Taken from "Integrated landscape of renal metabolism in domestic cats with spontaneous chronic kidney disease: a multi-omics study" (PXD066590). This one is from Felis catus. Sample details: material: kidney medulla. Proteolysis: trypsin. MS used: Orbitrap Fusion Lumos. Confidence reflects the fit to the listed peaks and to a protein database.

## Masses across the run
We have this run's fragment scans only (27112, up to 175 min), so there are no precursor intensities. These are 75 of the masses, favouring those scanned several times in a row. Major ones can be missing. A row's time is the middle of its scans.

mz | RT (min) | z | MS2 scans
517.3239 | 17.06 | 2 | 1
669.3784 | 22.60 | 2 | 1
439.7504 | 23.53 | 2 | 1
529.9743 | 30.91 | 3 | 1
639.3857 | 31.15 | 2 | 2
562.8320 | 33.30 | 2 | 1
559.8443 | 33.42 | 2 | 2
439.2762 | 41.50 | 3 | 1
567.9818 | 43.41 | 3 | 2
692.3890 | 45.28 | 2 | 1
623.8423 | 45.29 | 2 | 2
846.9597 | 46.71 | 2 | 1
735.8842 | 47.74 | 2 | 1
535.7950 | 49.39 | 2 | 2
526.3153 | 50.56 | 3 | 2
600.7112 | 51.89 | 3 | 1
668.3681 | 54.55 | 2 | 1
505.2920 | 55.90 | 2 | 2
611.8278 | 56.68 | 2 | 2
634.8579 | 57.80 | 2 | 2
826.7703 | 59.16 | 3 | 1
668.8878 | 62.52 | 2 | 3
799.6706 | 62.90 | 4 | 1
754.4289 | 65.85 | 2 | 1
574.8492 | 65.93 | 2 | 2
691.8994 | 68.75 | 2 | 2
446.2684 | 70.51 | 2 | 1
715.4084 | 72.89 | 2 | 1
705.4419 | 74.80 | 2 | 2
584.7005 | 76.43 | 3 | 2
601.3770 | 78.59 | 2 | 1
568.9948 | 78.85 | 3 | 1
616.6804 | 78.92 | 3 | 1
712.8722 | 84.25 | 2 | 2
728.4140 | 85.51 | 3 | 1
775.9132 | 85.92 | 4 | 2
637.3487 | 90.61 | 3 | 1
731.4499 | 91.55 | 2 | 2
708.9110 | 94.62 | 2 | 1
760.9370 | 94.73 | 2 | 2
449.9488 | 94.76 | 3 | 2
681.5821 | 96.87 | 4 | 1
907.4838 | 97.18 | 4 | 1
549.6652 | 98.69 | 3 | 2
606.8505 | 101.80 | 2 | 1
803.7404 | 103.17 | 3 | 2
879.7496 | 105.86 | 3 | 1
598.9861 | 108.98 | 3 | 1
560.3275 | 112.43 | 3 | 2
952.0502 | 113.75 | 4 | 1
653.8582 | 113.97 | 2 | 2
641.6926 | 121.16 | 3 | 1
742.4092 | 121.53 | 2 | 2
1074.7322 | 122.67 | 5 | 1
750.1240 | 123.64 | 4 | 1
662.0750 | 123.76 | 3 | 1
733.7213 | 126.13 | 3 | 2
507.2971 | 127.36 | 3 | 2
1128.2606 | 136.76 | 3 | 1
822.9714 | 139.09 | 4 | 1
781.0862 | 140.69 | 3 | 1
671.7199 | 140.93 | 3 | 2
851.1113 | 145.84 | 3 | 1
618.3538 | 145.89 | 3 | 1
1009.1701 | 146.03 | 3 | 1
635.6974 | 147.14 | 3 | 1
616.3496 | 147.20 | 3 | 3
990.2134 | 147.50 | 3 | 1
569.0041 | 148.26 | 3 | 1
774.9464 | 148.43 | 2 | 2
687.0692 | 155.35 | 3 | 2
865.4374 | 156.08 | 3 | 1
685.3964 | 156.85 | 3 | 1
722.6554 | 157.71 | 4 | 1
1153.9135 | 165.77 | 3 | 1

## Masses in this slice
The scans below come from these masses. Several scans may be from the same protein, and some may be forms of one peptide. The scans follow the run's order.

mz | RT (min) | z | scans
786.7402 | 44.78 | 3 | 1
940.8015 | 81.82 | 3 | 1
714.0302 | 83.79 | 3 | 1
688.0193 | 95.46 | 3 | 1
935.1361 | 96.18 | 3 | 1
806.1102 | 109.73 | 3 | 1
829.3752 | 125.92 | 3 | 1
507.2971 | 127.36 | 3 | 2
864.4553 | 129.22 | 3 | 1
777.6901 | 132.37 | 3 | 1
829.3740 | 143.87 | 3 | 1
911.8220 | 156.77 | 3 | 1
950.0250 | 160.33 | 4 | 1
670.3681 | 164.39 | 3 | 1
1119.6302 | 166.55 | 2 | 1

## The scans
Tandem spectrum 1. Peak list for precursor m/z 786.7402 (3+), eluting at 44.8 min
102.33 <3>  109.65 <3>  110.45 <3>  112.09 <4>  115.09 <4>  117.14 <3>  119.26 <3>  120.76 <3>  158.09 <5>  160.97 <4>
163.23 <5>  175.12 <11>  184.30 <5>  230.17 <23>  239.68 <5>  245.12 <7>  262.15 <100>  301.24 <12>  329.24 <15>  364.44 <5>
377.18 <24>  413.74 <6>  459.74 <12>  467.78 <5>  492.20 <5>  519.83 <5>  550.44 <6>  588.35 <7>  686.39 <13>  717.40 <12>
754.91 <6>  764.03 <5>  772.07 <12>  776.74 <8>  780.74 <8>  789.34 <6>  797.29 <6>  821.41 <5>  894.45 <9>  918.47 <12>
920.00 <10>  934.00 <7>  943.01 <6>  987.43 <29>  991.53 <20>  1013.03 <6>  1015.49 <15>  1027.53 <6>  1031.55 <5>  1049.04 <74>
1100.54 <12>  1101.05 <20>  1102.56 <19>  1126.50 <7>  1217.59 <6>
Match: [TMT6plex]-VSATENSLAIRPTPAEDDSR [very strong]
Interpreted peaks:
m/z 175.12: y1+
m/z 262.15: y2+
m/z 377.18: y3+
m/z 492.20: y4+
m/z 789.34: y7+
m/z 987.43: y9+
m/z 821.41: y15++
m/z 1015.49: y19++
m/z 329.24: b1+
m/z 588.35: b4+
m/z 717.40: b5+
m/z 918.47: b7+
m/z 1031.55: b8+
m/z 686.39: b11++
m/z 934.00: b16++
m/z 991.53: b17++
m/z 1049.04: b18++
m/z 158.09: y1-NH3+
m/z 245.12: y2-NH3+
m/z 301.24: a1+
m/z 780.74: precursor-H2O+++
m/z 112.09: R-NH3 immonium
m/z 230.17: whole tag

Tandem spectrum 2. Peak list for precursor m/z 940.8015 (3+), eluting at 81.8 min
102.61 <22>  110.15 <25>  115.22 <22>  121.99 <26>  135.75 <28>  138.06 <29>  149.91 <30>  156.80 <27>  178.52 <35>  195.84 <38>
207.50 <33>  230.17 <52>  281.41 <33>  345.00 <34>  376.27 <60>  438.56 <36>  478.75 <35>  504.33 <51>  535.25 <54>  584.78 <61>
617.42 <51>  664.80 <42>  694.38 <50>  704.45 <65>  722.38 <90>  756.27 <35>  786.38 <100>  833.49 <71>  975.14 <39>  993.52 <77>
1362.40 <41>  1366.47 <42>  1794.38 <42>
Match: [TMT6plex]-GQM[Oxidation]SHPGEVC[Carbamidomethyl]SALNLC[Carbamidomethyl]ESLQK[TMT6plex] as its M+1 isotope [very strong]
Interpreted peaks:
m/z 376.27: y1+
m/z 504.33: y2+
m/z 617.42: y3+
m/z 704.45: y4+
m/z 833.49: y5+
m/z 993.52: y6+
m/z 786.38: b5+
m/z 535.25: b8++
m/z 584.78: b9++
m/z 664.80: b10++
m/z 694.38: y10-NH3++
m/z 722.38: b5-CH4SO+
m/z 230.17: whole tag

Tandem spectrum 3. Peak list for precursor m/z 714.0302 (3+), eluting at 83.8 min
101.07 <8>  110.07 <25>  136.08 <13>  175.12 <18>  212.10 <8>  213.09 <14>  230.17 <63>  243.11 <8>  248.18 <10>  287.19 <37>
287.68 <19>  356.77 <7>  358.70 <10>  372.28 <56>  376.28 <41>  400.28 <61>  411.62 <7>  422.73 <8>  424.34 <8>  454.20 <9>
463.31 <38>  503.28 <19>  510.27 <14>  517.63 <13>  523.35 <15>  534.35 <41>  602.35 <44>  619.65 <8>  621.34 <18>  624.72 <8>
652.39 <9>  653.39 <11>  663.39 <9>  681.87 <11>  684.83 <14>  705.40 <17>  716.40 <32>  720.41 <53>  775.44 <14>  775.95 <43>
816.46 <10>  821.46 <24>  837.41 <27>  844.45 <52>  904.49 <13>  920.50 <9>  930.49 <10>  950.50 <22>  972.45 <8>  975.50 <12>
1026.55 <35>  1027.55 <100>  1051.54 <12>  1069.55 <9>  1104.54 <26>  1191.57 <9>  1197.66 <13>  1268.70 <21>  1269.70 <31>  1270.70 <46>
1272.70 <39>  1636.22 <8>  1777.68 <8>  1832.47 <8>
Match: [TMT6plex]-SWVNQMESQTGEASK[TMT6plex] [very strong]
Interpreted peaks:
m/z 376.28: y1+
m/z 463.31: y2+
m/z 534.35: y3+
m/z 663.39: y4+
m/z 720.41: y5+
m/z 821.46: y6+
m/z 503.28: b2+
m/z 602.35: b3+
m/z 716.40: b4+
m/z 844.45: b5+
m/z 975.50: b6+
m/z 1104.54: b7+
m/z 1191.57: b8+
m/z 816.46: a5+
m/z 101.07: Q immonium
m/z 230.17: whole tag

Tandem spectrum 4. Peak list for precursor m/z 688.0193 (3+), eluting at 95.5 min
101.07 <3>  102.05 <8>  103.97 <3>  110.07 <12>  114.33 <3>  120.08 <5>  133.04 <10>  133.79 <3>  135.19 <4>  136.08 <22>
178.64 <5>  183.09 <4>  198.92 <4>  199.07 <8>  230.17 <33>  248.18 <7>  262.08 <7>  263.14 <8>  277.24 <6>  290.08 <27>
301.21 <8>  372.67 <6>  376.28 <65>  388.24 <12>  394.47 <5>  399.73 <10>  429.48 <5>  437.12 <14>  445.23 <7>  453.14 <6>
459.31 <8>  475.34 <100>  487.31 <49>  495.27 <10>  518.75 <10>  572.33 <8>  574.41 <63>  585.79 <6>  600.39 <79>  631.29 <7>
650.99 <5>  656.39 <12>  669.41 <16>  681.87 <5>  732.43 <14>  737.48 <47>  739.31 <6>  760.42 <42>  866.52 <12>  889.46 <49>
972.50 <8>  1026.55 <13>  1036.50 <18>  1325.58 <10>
Match: [TMT6plex]-ASVLC[Carbamidomethyl]EM[Oxidation]C[Carbamidomethyl]EYVVK[TMT6plex] [very strong]
Interpreted peaks:
m/z 376.28: y1+
m/z 475.34: y2+
m/z 574.41: y3+
m/z 737.48: y4+
m/z 866.52: y5+
m/z 1026.55: y6+
m/z 301.21: b1+
m/z 388.24: b2+
m/z 487.31: b3+
m/z 600.39: b4+
m/z 760.42: b5+
m/z 889.46: b6+
m/z 1036.50: b7+
m/z 1325.58: b9+
m/z 972.50: b7-CH4SO+
m/z 459.31: a3+
m/z 732.43: a5+
m/z 262.08: int C[Carbamidomethyl]E-CO
m/z 263.14: int YV
m/z 290.08: int C[Carbamidomethyl]E
m/z 437.12: int C[Carbamidomethyl]EM[Oxidation]
m/z 453.14: int C[Carbamidomethyl]EY
m/z 102.05: E immonium
m/z 133.04: C(cam) immonium
m/z 136.08: Y immonium
m/z 230.17: whole tag

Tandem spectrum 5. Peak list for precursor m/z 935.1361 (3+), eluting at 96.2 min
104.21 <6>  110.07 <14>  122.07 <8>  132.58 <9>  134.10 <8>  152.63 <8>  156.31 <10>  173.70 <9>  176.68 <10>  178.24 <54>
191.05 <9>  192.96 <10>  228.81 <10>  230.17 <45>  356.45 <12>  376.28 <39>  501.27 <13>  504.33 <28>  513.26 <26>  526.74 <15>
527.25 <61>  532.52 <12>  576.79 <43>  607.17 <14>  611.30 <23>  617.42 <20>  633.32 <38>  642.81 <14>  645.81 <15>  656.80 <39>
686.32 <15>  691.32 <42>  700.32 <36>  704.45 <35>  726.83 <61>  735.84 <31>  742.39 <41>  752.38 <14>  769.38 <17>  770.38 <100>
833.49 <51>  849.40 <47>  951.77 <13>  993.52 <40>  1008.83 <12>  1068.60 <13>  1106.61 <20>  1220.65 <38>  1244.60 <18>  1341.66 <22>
Match: [TMT6plex]-GQMSHPGEVC[Carbamidomethyl]SALNLC[Carbamidomethyl]ESLQK[TMT6plex] [very strong]
Interpreted peaks:
m/z 376.28: y1+
m/z 504.33: y2+
m/z 617.42: y3+
m/z 704.45: y4+
m/z 833.49: y5+
m/z 993.52: y6+
m/z 1106.61: y7+
m/z 1220.65: y8+
m/z 633.32: b4+
m/z 770.38: b5+
m/z 527.25: b8++
m/z 576.79: b9++
m/z 656.80: b10++
m/z 700.32: b11++
m/z 735.84: b12++
m/z 849.40: b14++
m/z 752.38: b5-H2O+
m/z 691.32: b11-H2O++
m/z 726.83: b12-H2O++
m/z 742.39: a5+
m/z 110.07: H immonium
m/z 230.17: whole tag

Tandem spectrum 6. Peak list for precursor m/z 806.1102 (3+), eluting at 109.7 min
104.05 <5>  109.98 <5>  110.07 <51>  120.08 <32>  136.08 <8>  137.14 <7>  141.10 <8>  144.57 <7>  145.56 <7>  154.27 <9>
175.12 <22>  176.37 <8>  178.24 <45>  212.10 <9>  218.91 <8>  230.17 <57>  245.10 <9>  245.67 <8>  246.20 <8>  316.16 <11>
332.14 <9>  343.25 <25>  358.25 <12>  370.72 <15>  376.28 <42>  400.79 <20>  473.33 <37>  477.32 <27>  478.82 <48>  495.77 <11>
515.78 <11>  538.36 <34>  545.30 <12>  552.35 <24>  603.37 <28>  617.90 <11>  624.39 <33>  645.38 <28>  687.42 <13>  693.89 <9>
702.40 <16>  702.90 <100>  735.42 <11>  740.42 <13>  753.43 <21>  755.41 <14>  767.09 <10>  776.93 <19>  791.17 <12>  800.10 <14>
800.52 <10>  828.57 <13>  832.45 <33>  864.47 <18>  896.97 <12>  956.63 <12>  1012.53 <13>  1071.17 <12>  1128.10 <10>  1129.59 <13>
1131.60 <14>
Match: [TMT6plex]-K[TMT6plex]QIQFADDMQEFTK[TMT6plex] [very strong]
Interpreted peaks:
m/z 376.28: y1+
m/z 477.32: y2+
m/z 624.39: y3+
m/z 753.43: y4+
m/z 1012.53: y6+
m/z 358.25: b2++
m/z 828.57: b3+
m/z 956.63: b4+
m/z 478.82: b4++
m/z 552.35: b5++
m/z 645.38: b7++
m/z 702.90: b8++
m/z 832.45: b10++
m/z 896.97: b11++
m/z 735.42: y4-H2O+
m/z 864.47: y5-NH3+
m/z 693.89: b8-H2O++
m/z 800.10: precursor-H2O+++
m/z 104.05: M immonium
m/z 120.08: F immonium
m/z 230.17: whole tag

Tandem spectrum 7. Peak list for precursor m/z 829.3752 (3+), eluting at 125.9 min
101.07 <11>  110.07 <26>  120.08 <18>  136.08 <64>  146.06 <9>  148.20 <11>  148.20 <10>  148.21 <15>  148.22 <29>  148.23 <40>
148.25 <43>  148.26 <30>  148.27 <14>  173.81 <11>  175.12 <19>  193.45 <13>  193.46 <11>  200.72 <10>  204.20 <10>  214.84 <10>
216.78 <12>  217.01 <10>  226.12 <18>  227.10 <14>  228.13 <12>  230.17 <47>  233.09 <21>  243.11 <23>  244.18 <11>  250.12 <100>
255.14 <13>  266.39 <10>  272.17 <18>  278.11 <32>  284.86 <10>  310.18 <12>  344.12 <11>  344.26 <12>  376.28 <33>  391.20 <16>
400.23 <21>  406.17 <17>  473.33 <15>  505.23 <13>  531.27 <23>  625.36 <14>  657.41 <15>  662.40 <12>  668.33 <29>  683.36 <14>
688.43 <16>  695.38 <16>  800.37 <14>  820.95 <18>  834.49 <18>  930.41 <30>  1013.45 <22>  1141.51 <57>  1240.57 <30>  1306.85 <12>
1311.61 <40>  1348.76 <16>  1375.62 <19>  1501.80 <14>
Match: NYINQYSDIAVQM[Oxidation]MMHMQPR [strong]
Interpreted peaks:
m/z 175.12: y1+
m/z 272.17: y2+
m/z 400.23: y3+
m/z 531.27: y4+
m/z 668.33: y5+
m/z 930.41: y7+
m/z 1375.62: y11+
m/z 278.11: b2+
m/z 391.20: b3+
m/z 255.14: y2-NH3+
m/z 1013.45: y8-CH4SO+
m/z 1141.51: y9-CH4SO+
m/z 1240.57: y10-CH4SO+
m/z 1311.61: y11-CH4SO+
m/z 250.12: a2+
m/z 406.17: int NQY
m/z 101.07: Q immonium
m/z 110.07: H immonium
m/z 136.08: Y immonium

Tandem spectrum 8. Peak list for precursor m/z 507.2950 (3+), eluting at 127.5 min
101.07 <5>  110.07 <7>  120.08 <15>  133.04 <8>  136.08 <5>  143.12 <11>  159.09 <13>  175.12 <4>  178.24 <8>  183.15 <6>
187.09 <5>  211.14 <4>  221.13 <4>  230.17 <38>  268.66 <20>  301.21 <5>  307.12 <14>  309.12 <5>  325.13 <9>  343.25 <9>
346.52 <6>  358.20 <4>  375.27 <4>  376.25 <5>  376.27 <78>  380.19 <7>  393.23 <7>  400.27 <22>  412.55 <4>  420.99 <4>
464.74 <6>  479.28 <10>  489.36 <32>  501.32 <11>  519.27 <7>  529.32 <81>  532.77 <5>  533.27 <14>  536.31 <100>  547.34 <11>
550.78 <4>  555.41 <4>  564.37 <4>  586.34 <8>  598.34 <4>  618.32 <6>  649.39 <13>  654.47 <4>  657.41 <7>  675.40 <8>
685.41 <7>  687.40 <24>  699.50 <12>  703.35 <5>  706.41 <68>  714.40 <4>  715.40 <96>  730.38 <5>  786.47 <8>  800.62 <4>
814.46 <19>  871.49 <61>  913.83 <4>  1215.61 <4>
Match: [TMT6plex]-LGEWVGLC[Carbamidomethyl]K[TMT6plex] [very strong]
Interpreted peaks:
m/z 376.27: y1+
m/z 536.31: y2+
m/z 268.66: y2++
m/z 649.39: y3+
m/z 706.41: y4+
m/z 343.25: b1+
m/z 400.27: b2+
m/z 529.32: b3+
m/z 715.40: b4+
m/z 814.46: b5+
m/z 871.49: b6+
m/z 519.27: y2-NH3+
m/z 501.32: a3+
m/z 687.40: a4+
m/z 786.47: a5+
m/z 133.04: C(cam) immonium
m/z 159.09: W immonium
m/z 230.17: whole tag

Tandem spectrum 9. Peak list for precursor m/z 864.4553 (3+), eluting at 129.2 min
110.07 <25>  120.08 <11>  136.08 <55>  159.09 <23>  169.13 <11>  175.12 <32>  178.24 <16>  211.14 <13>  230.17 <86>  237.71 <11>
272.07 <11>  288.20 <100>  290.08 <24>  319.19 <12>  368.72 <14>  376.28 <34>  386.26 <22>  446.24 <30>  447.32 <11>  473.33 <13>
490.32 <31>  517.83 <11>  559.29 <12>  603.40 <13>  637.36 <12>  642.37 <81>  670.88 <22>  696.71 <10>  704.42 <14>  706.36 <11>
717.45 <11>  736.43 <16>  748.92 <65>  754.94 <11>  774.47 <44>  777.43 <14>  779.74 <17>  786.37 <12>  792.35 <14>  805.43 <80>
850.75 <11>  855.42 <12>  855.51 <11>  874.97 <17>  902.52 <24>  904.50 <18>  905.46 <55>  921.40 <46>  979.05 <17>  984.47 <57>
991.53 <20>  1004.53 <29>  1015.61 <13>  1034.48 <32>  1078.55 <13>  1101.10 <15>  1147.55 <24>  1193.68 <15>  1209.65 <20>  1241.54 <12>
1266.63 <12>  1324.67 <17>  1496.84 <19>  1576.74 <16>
Match: ERDVYEELLTQAEIQGNINK[TMT6plex] [very strong]
Interpreted peaks:
m/z 376.28: y1+
m/z 490.32: y2+
m/z 603.40: y3+
m/z 717.45: y4+
m/z 774.47: y5+
m/z 902.52: y6+
m/z 1015.61: y7+
m/z 792.35: b6+
m/z 921.40: b7+
m/z 1034.48: b8+
m/z 1147.55: b9+
m/z 1576.74: b13+
m/z 136.08: Y immonium
m/z 230.17: whole tag

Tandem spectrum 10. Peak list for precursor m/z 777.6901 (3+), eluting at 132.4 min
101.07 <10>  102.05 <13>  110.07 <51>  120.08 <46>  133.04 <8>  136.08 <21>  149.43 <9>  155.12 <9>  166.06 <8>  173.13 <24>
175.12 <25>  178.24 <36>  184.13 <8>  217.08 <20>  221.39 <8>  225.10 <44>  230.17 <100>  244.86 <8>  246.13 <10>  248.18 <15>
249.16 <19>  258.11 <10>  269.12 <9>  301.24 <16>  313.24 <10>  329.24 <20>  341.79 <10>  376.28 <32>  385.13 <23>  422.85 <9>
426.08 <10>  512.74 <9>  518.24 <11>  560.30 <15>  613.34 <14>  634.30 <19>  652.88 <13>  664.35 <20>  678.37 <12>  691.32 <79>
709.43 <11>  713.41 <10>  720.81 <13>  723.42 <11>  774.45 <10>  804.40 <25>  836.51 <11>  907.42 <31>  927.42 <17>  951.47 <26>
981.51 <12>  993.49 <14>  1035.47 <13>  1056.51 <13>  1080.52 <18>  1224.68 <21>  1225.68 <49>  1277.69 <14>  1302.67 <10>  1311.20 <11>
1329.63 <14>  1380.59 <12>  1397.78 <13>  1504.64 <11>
Match: [TMT6plex]-GWSMSEQSEEFIGGMAAER [very strong]
Interpreted peaks:
m/z 175.12: y1+
m/z 634.30: y6+
m/z 691.32: y7+
m/z 804.40: y8+
m/z 951.47: y9+
m/z 1080.52: y10+
m/z 560.30: b3+
m/z 907.42: b6+
m/z 1035.47: b7+
m/z 1380.59: b10+
m/z 101.07: Q immonium
m/z 102.05: E immonium
m/z 120.08: F immonium
m/z 230.17: whole tag

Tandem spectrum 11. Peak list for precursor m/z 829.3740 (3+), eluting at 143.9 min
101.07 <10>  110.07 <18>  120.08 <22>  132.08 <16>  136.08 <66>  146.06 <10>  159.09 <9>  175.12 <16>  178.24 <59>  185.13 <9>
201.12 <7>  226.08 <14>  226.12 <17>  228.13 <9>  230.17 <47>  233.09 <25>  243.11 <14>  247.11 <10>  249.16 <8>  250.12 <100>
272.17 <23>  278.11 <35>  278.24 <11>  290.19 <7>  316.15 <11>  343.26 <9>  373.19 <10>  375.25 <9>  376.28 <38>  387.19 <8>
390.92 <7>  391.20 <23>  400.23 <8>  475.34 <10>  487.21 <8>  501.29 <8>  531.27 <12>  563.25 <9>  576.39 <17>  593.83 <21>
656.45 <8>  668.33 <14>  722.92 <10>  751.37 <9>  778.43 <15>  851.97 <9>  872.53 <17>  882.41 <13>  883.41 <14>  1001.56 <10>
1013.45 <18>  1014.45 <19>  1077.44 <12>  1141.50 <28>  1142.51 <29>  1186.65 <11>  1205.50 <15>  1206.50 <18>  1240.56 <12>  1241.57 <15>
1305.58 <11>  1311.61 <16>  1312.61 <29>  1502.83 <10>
Match: NYINQYSDIAVQMMM[Oxidation]HMQPR [very weak]; else NYINQYSDIAVQMM[Oxidation]MHMQPR [very weak]; else NYINQYSDIAVQM[Oxidation]MMHMQPR [very weak]
The peaks do not settle the modification site.
Interpreted peaks under the best match:
m/z 175.12: y1+
m/z 272.17: y2+
m/z 400.23: y3+
m/z 531.27: y4+
m/z 668.33: y5+
m/z 1077.44: y8+
m/z 1205.50: y9+
m/z 278.11: b2+
m/z 391.20: b3+
m/z 751.37: y6-CH4SO+
m/z 882.41: y7-CH4SO+
m/z 1013.45: y8-CH4SO+
m/z 1141.50: y9-CH4SO+
m/z 1311.61: y11-CH4SO+
m/z 373.19: b3-H2O+
m/z 250.12: a2+
m/z 387.19: int SDIA
m/z 101.07: Q immonium
m/z 110.07: H immonium
m/z 136.08: Y immonium
m/z 883.41: y7-CH4SO+ 13C
m/z 1014.45: y8-CH4SO+ 13C
m/z 1142.51: y9-CH4SO+ 13C
m/z 1206.50: y9+ 13C

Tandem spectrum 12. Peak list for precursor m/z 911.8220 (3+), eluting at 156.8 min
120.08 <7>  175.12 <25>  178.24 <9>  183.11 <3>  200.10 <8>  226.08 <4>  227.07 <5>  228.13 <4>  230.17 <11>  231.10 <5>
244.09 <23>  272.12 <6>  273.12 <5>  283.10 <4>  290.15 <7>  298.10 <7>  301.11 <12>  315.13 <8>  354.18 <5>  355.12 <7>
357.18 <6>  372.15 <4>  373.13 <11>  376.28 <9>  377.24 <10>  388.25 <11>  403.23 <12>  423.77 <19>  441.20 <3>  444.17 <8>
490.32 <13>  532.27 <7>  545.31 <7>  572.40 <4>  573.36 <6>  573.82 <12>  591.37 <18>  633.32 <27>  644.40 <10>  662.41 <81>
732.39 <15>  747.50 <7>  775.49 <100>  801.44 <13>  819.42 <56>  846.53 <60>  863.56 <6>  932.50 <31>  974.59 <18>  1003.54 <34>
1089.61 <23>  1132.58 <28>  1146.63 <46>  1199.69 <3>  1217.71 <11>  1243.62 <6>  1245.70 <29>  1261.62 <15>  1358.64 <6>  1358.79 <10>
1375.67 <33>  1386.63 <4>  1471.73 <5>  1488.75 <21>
Match: [TMT6plex]-FLTALAQDGVINEEALSVTELDR [very strong]
Interpreted peaks:
m/z 175.12: y1+
m/z 290.15: y2+
m/z 403.23: y3+
m/z 532.27: y4+
m/z 633.32: y5+
m/z 732.39: y6+
m/z 819.42: y7+
m/z 932.50: y8+
m/z 1003.54: y9+
m/z 1132.58: y10+
m/z 1261.62: y11+
m/z 1375.67: y12+
m/z 1488.75: y13+
m/z 377.24: b1+
m/z 490.32: b2+
m/z 591.37: b3+
m/z 662.41: b4+
m/z 775.49: b5+
m/z 846.53: b6+
m/z 974.59: b7+
m/z 1089.61: b8+
m/z 1146.63: b9+
m/z 1245.70: b10+
m/z 1358.79: b11+
m/z 273.12: y2-NH3+
m/z 1243.62: y11-H2O+
m/z 1358.64: y12-NH3+
m/z 1471.73: y13-NH3+
m/z 573.36: b3-H2O+
m/z 644.40: b4-H2O+
m/z 747.50: a5+
m/z 1217.71: a10+
m/z 200.10: int AQ
m/z 228.13: int IN
m/z 231.10: int TE
m/z 244.09: int QD
m/z 272.12: int DGV
m/z 301.11: int QDG
m/z 315.13: int AQD
m/z 355.12: int NEE-H2O
m/z 357.18: int INE
m/z 372.15: int AQDG
m/z 373.13: int NEE
m/z 444.17: int NEEA
m/z 120.08: F immonium
m/z 230.17: whole tag

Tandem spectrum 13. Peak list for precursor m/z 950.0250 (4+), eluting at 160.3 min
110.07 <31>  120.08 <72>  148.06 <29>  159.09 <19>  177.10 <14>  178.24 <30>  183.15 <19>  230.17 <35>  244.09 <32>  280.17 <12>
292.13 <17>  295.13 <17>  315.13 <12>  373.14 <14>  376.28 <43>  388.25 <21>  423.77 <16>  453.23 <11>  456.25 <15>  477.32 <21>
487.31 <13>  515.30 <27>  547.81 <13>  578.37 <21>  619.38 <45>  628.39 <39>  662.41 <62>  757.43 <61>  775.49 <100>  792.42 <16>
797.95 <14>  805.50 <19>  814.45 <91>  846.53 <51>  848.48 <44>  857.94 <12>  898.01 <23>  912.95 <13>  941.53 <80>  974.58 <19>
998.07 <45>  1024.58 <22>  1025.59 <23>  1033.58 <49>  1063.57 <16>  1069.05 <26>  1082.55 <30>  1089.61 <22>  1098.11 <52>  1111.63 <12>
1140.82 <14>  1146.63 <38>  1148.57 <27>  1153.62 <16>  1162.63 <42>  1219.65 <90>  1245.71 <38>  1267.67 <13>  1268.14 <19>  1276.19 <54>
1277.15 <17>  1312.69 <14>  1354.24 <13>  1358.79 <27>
Match: [TMT6plex]-FLTALAQDGVINEEALSVTELDRIYGGLTTK[TMT6plex] as its M+1 isotope [very strong]
Interpreted peaks:
m/z 376.28: y1+
m/z 477.32: y2+
m/z 578.37: y3+
m/z 805.50: y6+
m/z 619.38: y9++
m/z 797.95: y12++
m/z 848.48: y13++
m/z 898.01: y14++
m/z 941.53: y15++
m/z 998.07: y16++
m/z 1033.58: y17++
m/z 1098.11: y18++
m/z 1162.63: y19++
m/z 1219.65: y20++
m/z 1276.19: y21++
m/z 1354.24: y23++
m/z 662.41: b4+
m/z 775.49: b5+
m/z 846.53: b6+
m/z 974.58: b7+
m/z 1089.61: b8+
m/z 1146.63: b9+
m/z 1245.71: b10+
m/z 1358.79: b11+
m/z 1024.58: y17-H2O++
m/z 1153.62: y19-H2O++
m/z 1267.67: y21-NH3++
m/z 244.09: int QD
m/z 315.13: int AQD
m/z 373.14: int NEE
m/z 120.08: F immonium
m/z 230.17: whole tag

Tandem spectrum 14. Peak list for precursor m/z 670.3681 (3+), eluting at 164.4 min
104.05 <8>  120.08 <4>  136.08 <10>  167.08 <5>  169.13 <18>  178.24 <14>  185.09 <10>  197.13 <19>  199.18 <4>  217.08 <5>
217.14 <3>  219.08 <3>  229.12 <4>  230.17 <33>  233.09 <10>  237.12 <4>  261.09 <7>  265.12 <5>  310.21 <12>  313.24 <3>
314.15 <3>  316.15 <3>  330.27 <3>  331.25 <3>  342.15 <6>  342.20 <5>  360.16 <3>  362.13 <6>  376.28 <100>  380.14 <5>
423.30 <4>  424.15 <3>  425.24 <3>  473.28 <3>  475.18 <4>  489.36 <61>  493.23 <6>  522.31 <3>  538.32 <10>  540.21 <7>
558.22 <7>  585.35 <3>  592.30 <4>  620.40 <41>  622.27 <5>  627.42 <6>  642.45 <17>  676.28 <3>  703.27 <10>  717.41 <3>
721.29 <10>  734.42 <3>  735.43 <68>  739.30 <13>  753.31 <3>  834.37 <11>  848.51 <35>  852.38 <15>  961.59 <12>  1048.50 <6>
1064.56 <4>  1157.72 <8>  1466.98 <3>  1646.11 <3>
Match: EMVDTYLPVILDMIK[TMT6plex] [very strong]
Interpreted peaks:
m/z 376.28: y1+
m/z 489.36: y2+
m/z 620.40: y3+
m/z 735.43: y4+
m/z 848.51: y5+
m/z 961.59: y6+
m/z 1157.72: y8+
m/z 261.09: b2+
m/z 360.16: b3+
m/z 475.18: b4+
m/z 739.30: b6+
m/z 852.38: b7+
m/z 1048.50: b9+
m/z 717.41: y4-H2O+
m/z 342.15: b3-H2O+
m/z 558.22: b5-H2O+
m/z 721.29: b6-H2O+
m/z 834.37: b7-H2O+
m/z 233.09: a2+
m/z 169.13: int PV-CO
m/z 197.13: int PV
m/z 217.08: int DT
m/z 229.12: int LD
m/z 237.12: int TY-CO
m/z 265.12: int TY
m/z 310.21: int LPV
m/z 316.15: int VDT
m/z 342.20: int ILD
m/z 362.13: int DTY-H2O
m/z 380.14: int DTY
m/z 423.30: int LPVI
m/z 473.28: int YLPV
m/z 493.23: int DTYL
m/z 538.32: int PVILD
m/z 104.05: M immonium
m/z 136.08: Y immonium
m/z 230.17: whole tag

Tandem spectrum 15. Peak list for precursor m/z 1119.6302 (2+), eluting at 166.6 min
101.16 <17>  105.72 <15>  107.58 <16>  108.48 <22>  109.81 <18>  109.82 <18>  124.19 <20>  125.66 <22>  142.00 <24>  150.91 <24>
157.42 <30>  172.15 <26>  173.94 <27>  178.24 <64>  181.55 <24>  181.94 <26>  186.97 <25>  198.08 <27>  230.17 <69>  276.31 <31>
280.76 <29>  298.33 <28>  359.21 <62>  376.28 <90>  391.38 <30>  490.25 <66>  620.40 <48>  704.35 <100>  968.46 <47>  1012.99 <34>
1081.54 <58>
Against scan 14, this peptide measures about 229.16 Da heavier. The peaks in common include scan 14's y1+ and y3+. Shifted by that mass: scan 14's b2+ to 490.25, b4+ to 704.35, b6+ to 968.46, b7+ to 1081.54.
Match: [TMT6plex]-EMVDTYLPVILDMIK[TMT6plex] [very strong]
Interpreted peaks:
m/z 376.28: y1+
m/z 620.40: y3+
m/z 359.21: b1+
m/z 490.25: b2+
m/z 704.35: b4+
m/z 968.46: b6+
m/z 1081.54: b7+
m/z 230.17: whole tag

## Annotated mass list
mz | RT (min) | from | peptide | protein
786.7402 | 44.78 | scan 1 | [TMT6plex]-VSATENSLAIRPTPAEDDSR | LIMA1
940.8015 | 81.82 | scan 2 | [TMT6plex]-GQM[Oxidation]SHPGEVC[Carbamidomethyl]SALNLC[Carbamidomethyl]ESLQK[TMT6plex] as its M+1 isotope | PSAP
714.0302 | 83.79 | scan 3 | [TMT6plex]-SWVNQMESQTGEASK[TMT6plex] | IQGAP1
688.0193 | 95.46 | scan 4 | [TMT6plex]-ASVLC[Carbamidomethyl]EM[Oxidation]C[Carbamidomethyl]EYVVK[TMT6plex] | PSAP
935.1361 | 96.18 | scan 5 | [TMT6plex]-GQMSHPGEVC[Carbamidomethyl]SALNLC[Carbamidomethyl]ESLQK[TMT6plex] | PSAP
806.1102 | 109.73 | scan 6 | [TMT6plex]-K[TMT6plex]QIQFADDMQEFTK[TMT6plex] | a variant or close relative of AHCYL2
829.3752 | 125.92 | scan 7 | NYINQYSDIAVQM[Oxidation]MMHMQPR | PSAP
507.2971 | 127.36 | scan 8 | [TMT6plex]-LGEWVGLC[Carbamidomethyl]K[TMT6plex] | RPS12
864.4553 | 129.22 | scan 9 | ERDVYEELLTQAEIQGNINK[TMT6plex] | IQGAP1
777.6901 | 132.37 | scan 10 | [TMT6plex]-GWSMSEQSEEFIGGMAAER | LIMA1
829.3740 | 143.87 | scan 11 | NYINQYSDIAVQMMM[Oxidation]HMQPR (site uncertain) | PSAP
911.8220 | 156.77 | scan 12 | [TMT6plex]-FLTALAQDGVINEEALSVTELDR | PDCD6IP
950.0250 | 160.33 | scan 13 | [TMT6plex]-FLTALAQDGVINEEALSVTELDRIYGGLTTK[TMT6plex] as its M+1 isotope | PDCD6IP
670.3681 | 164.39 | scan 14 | EMVDTYLPVILDMIK[TMT6plex] | PSAP
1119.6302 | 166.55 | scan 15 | [TMT6plex]-EMVDTYLPVILDMIK[TMT6plex] | PSAP

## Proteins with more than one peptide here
- Scans 1 and 10: 2 peptides of LIM zinc-binding domain-containing protein (LIMA1, A0ABI8ABU0). These scans cover residues 345-364 and 635-653 of its 780 residues.
- Scans 2, 4, 5, 7, 11, 14 and 15: 4 peptides of Prosaposin (PSAP, A0ABI7YHN0). These scans cover residues 155-190, 290-309 and 358-370 of its 571 residues.
- Scans 3 and 9: 2 peptides of IQ motif containing GTPase activating protein 1 (IQGAP1, A0ABI7Y4J9). These scans cover residues 283-302 and 1097-1111 of its 1657 residues.
- Scans 12 and 13: 2 peptides of BRO1 domain-containing protein (PDCD6IP, A0ABI7WEA7). These scans cover residues 584-614 of its 890 residues.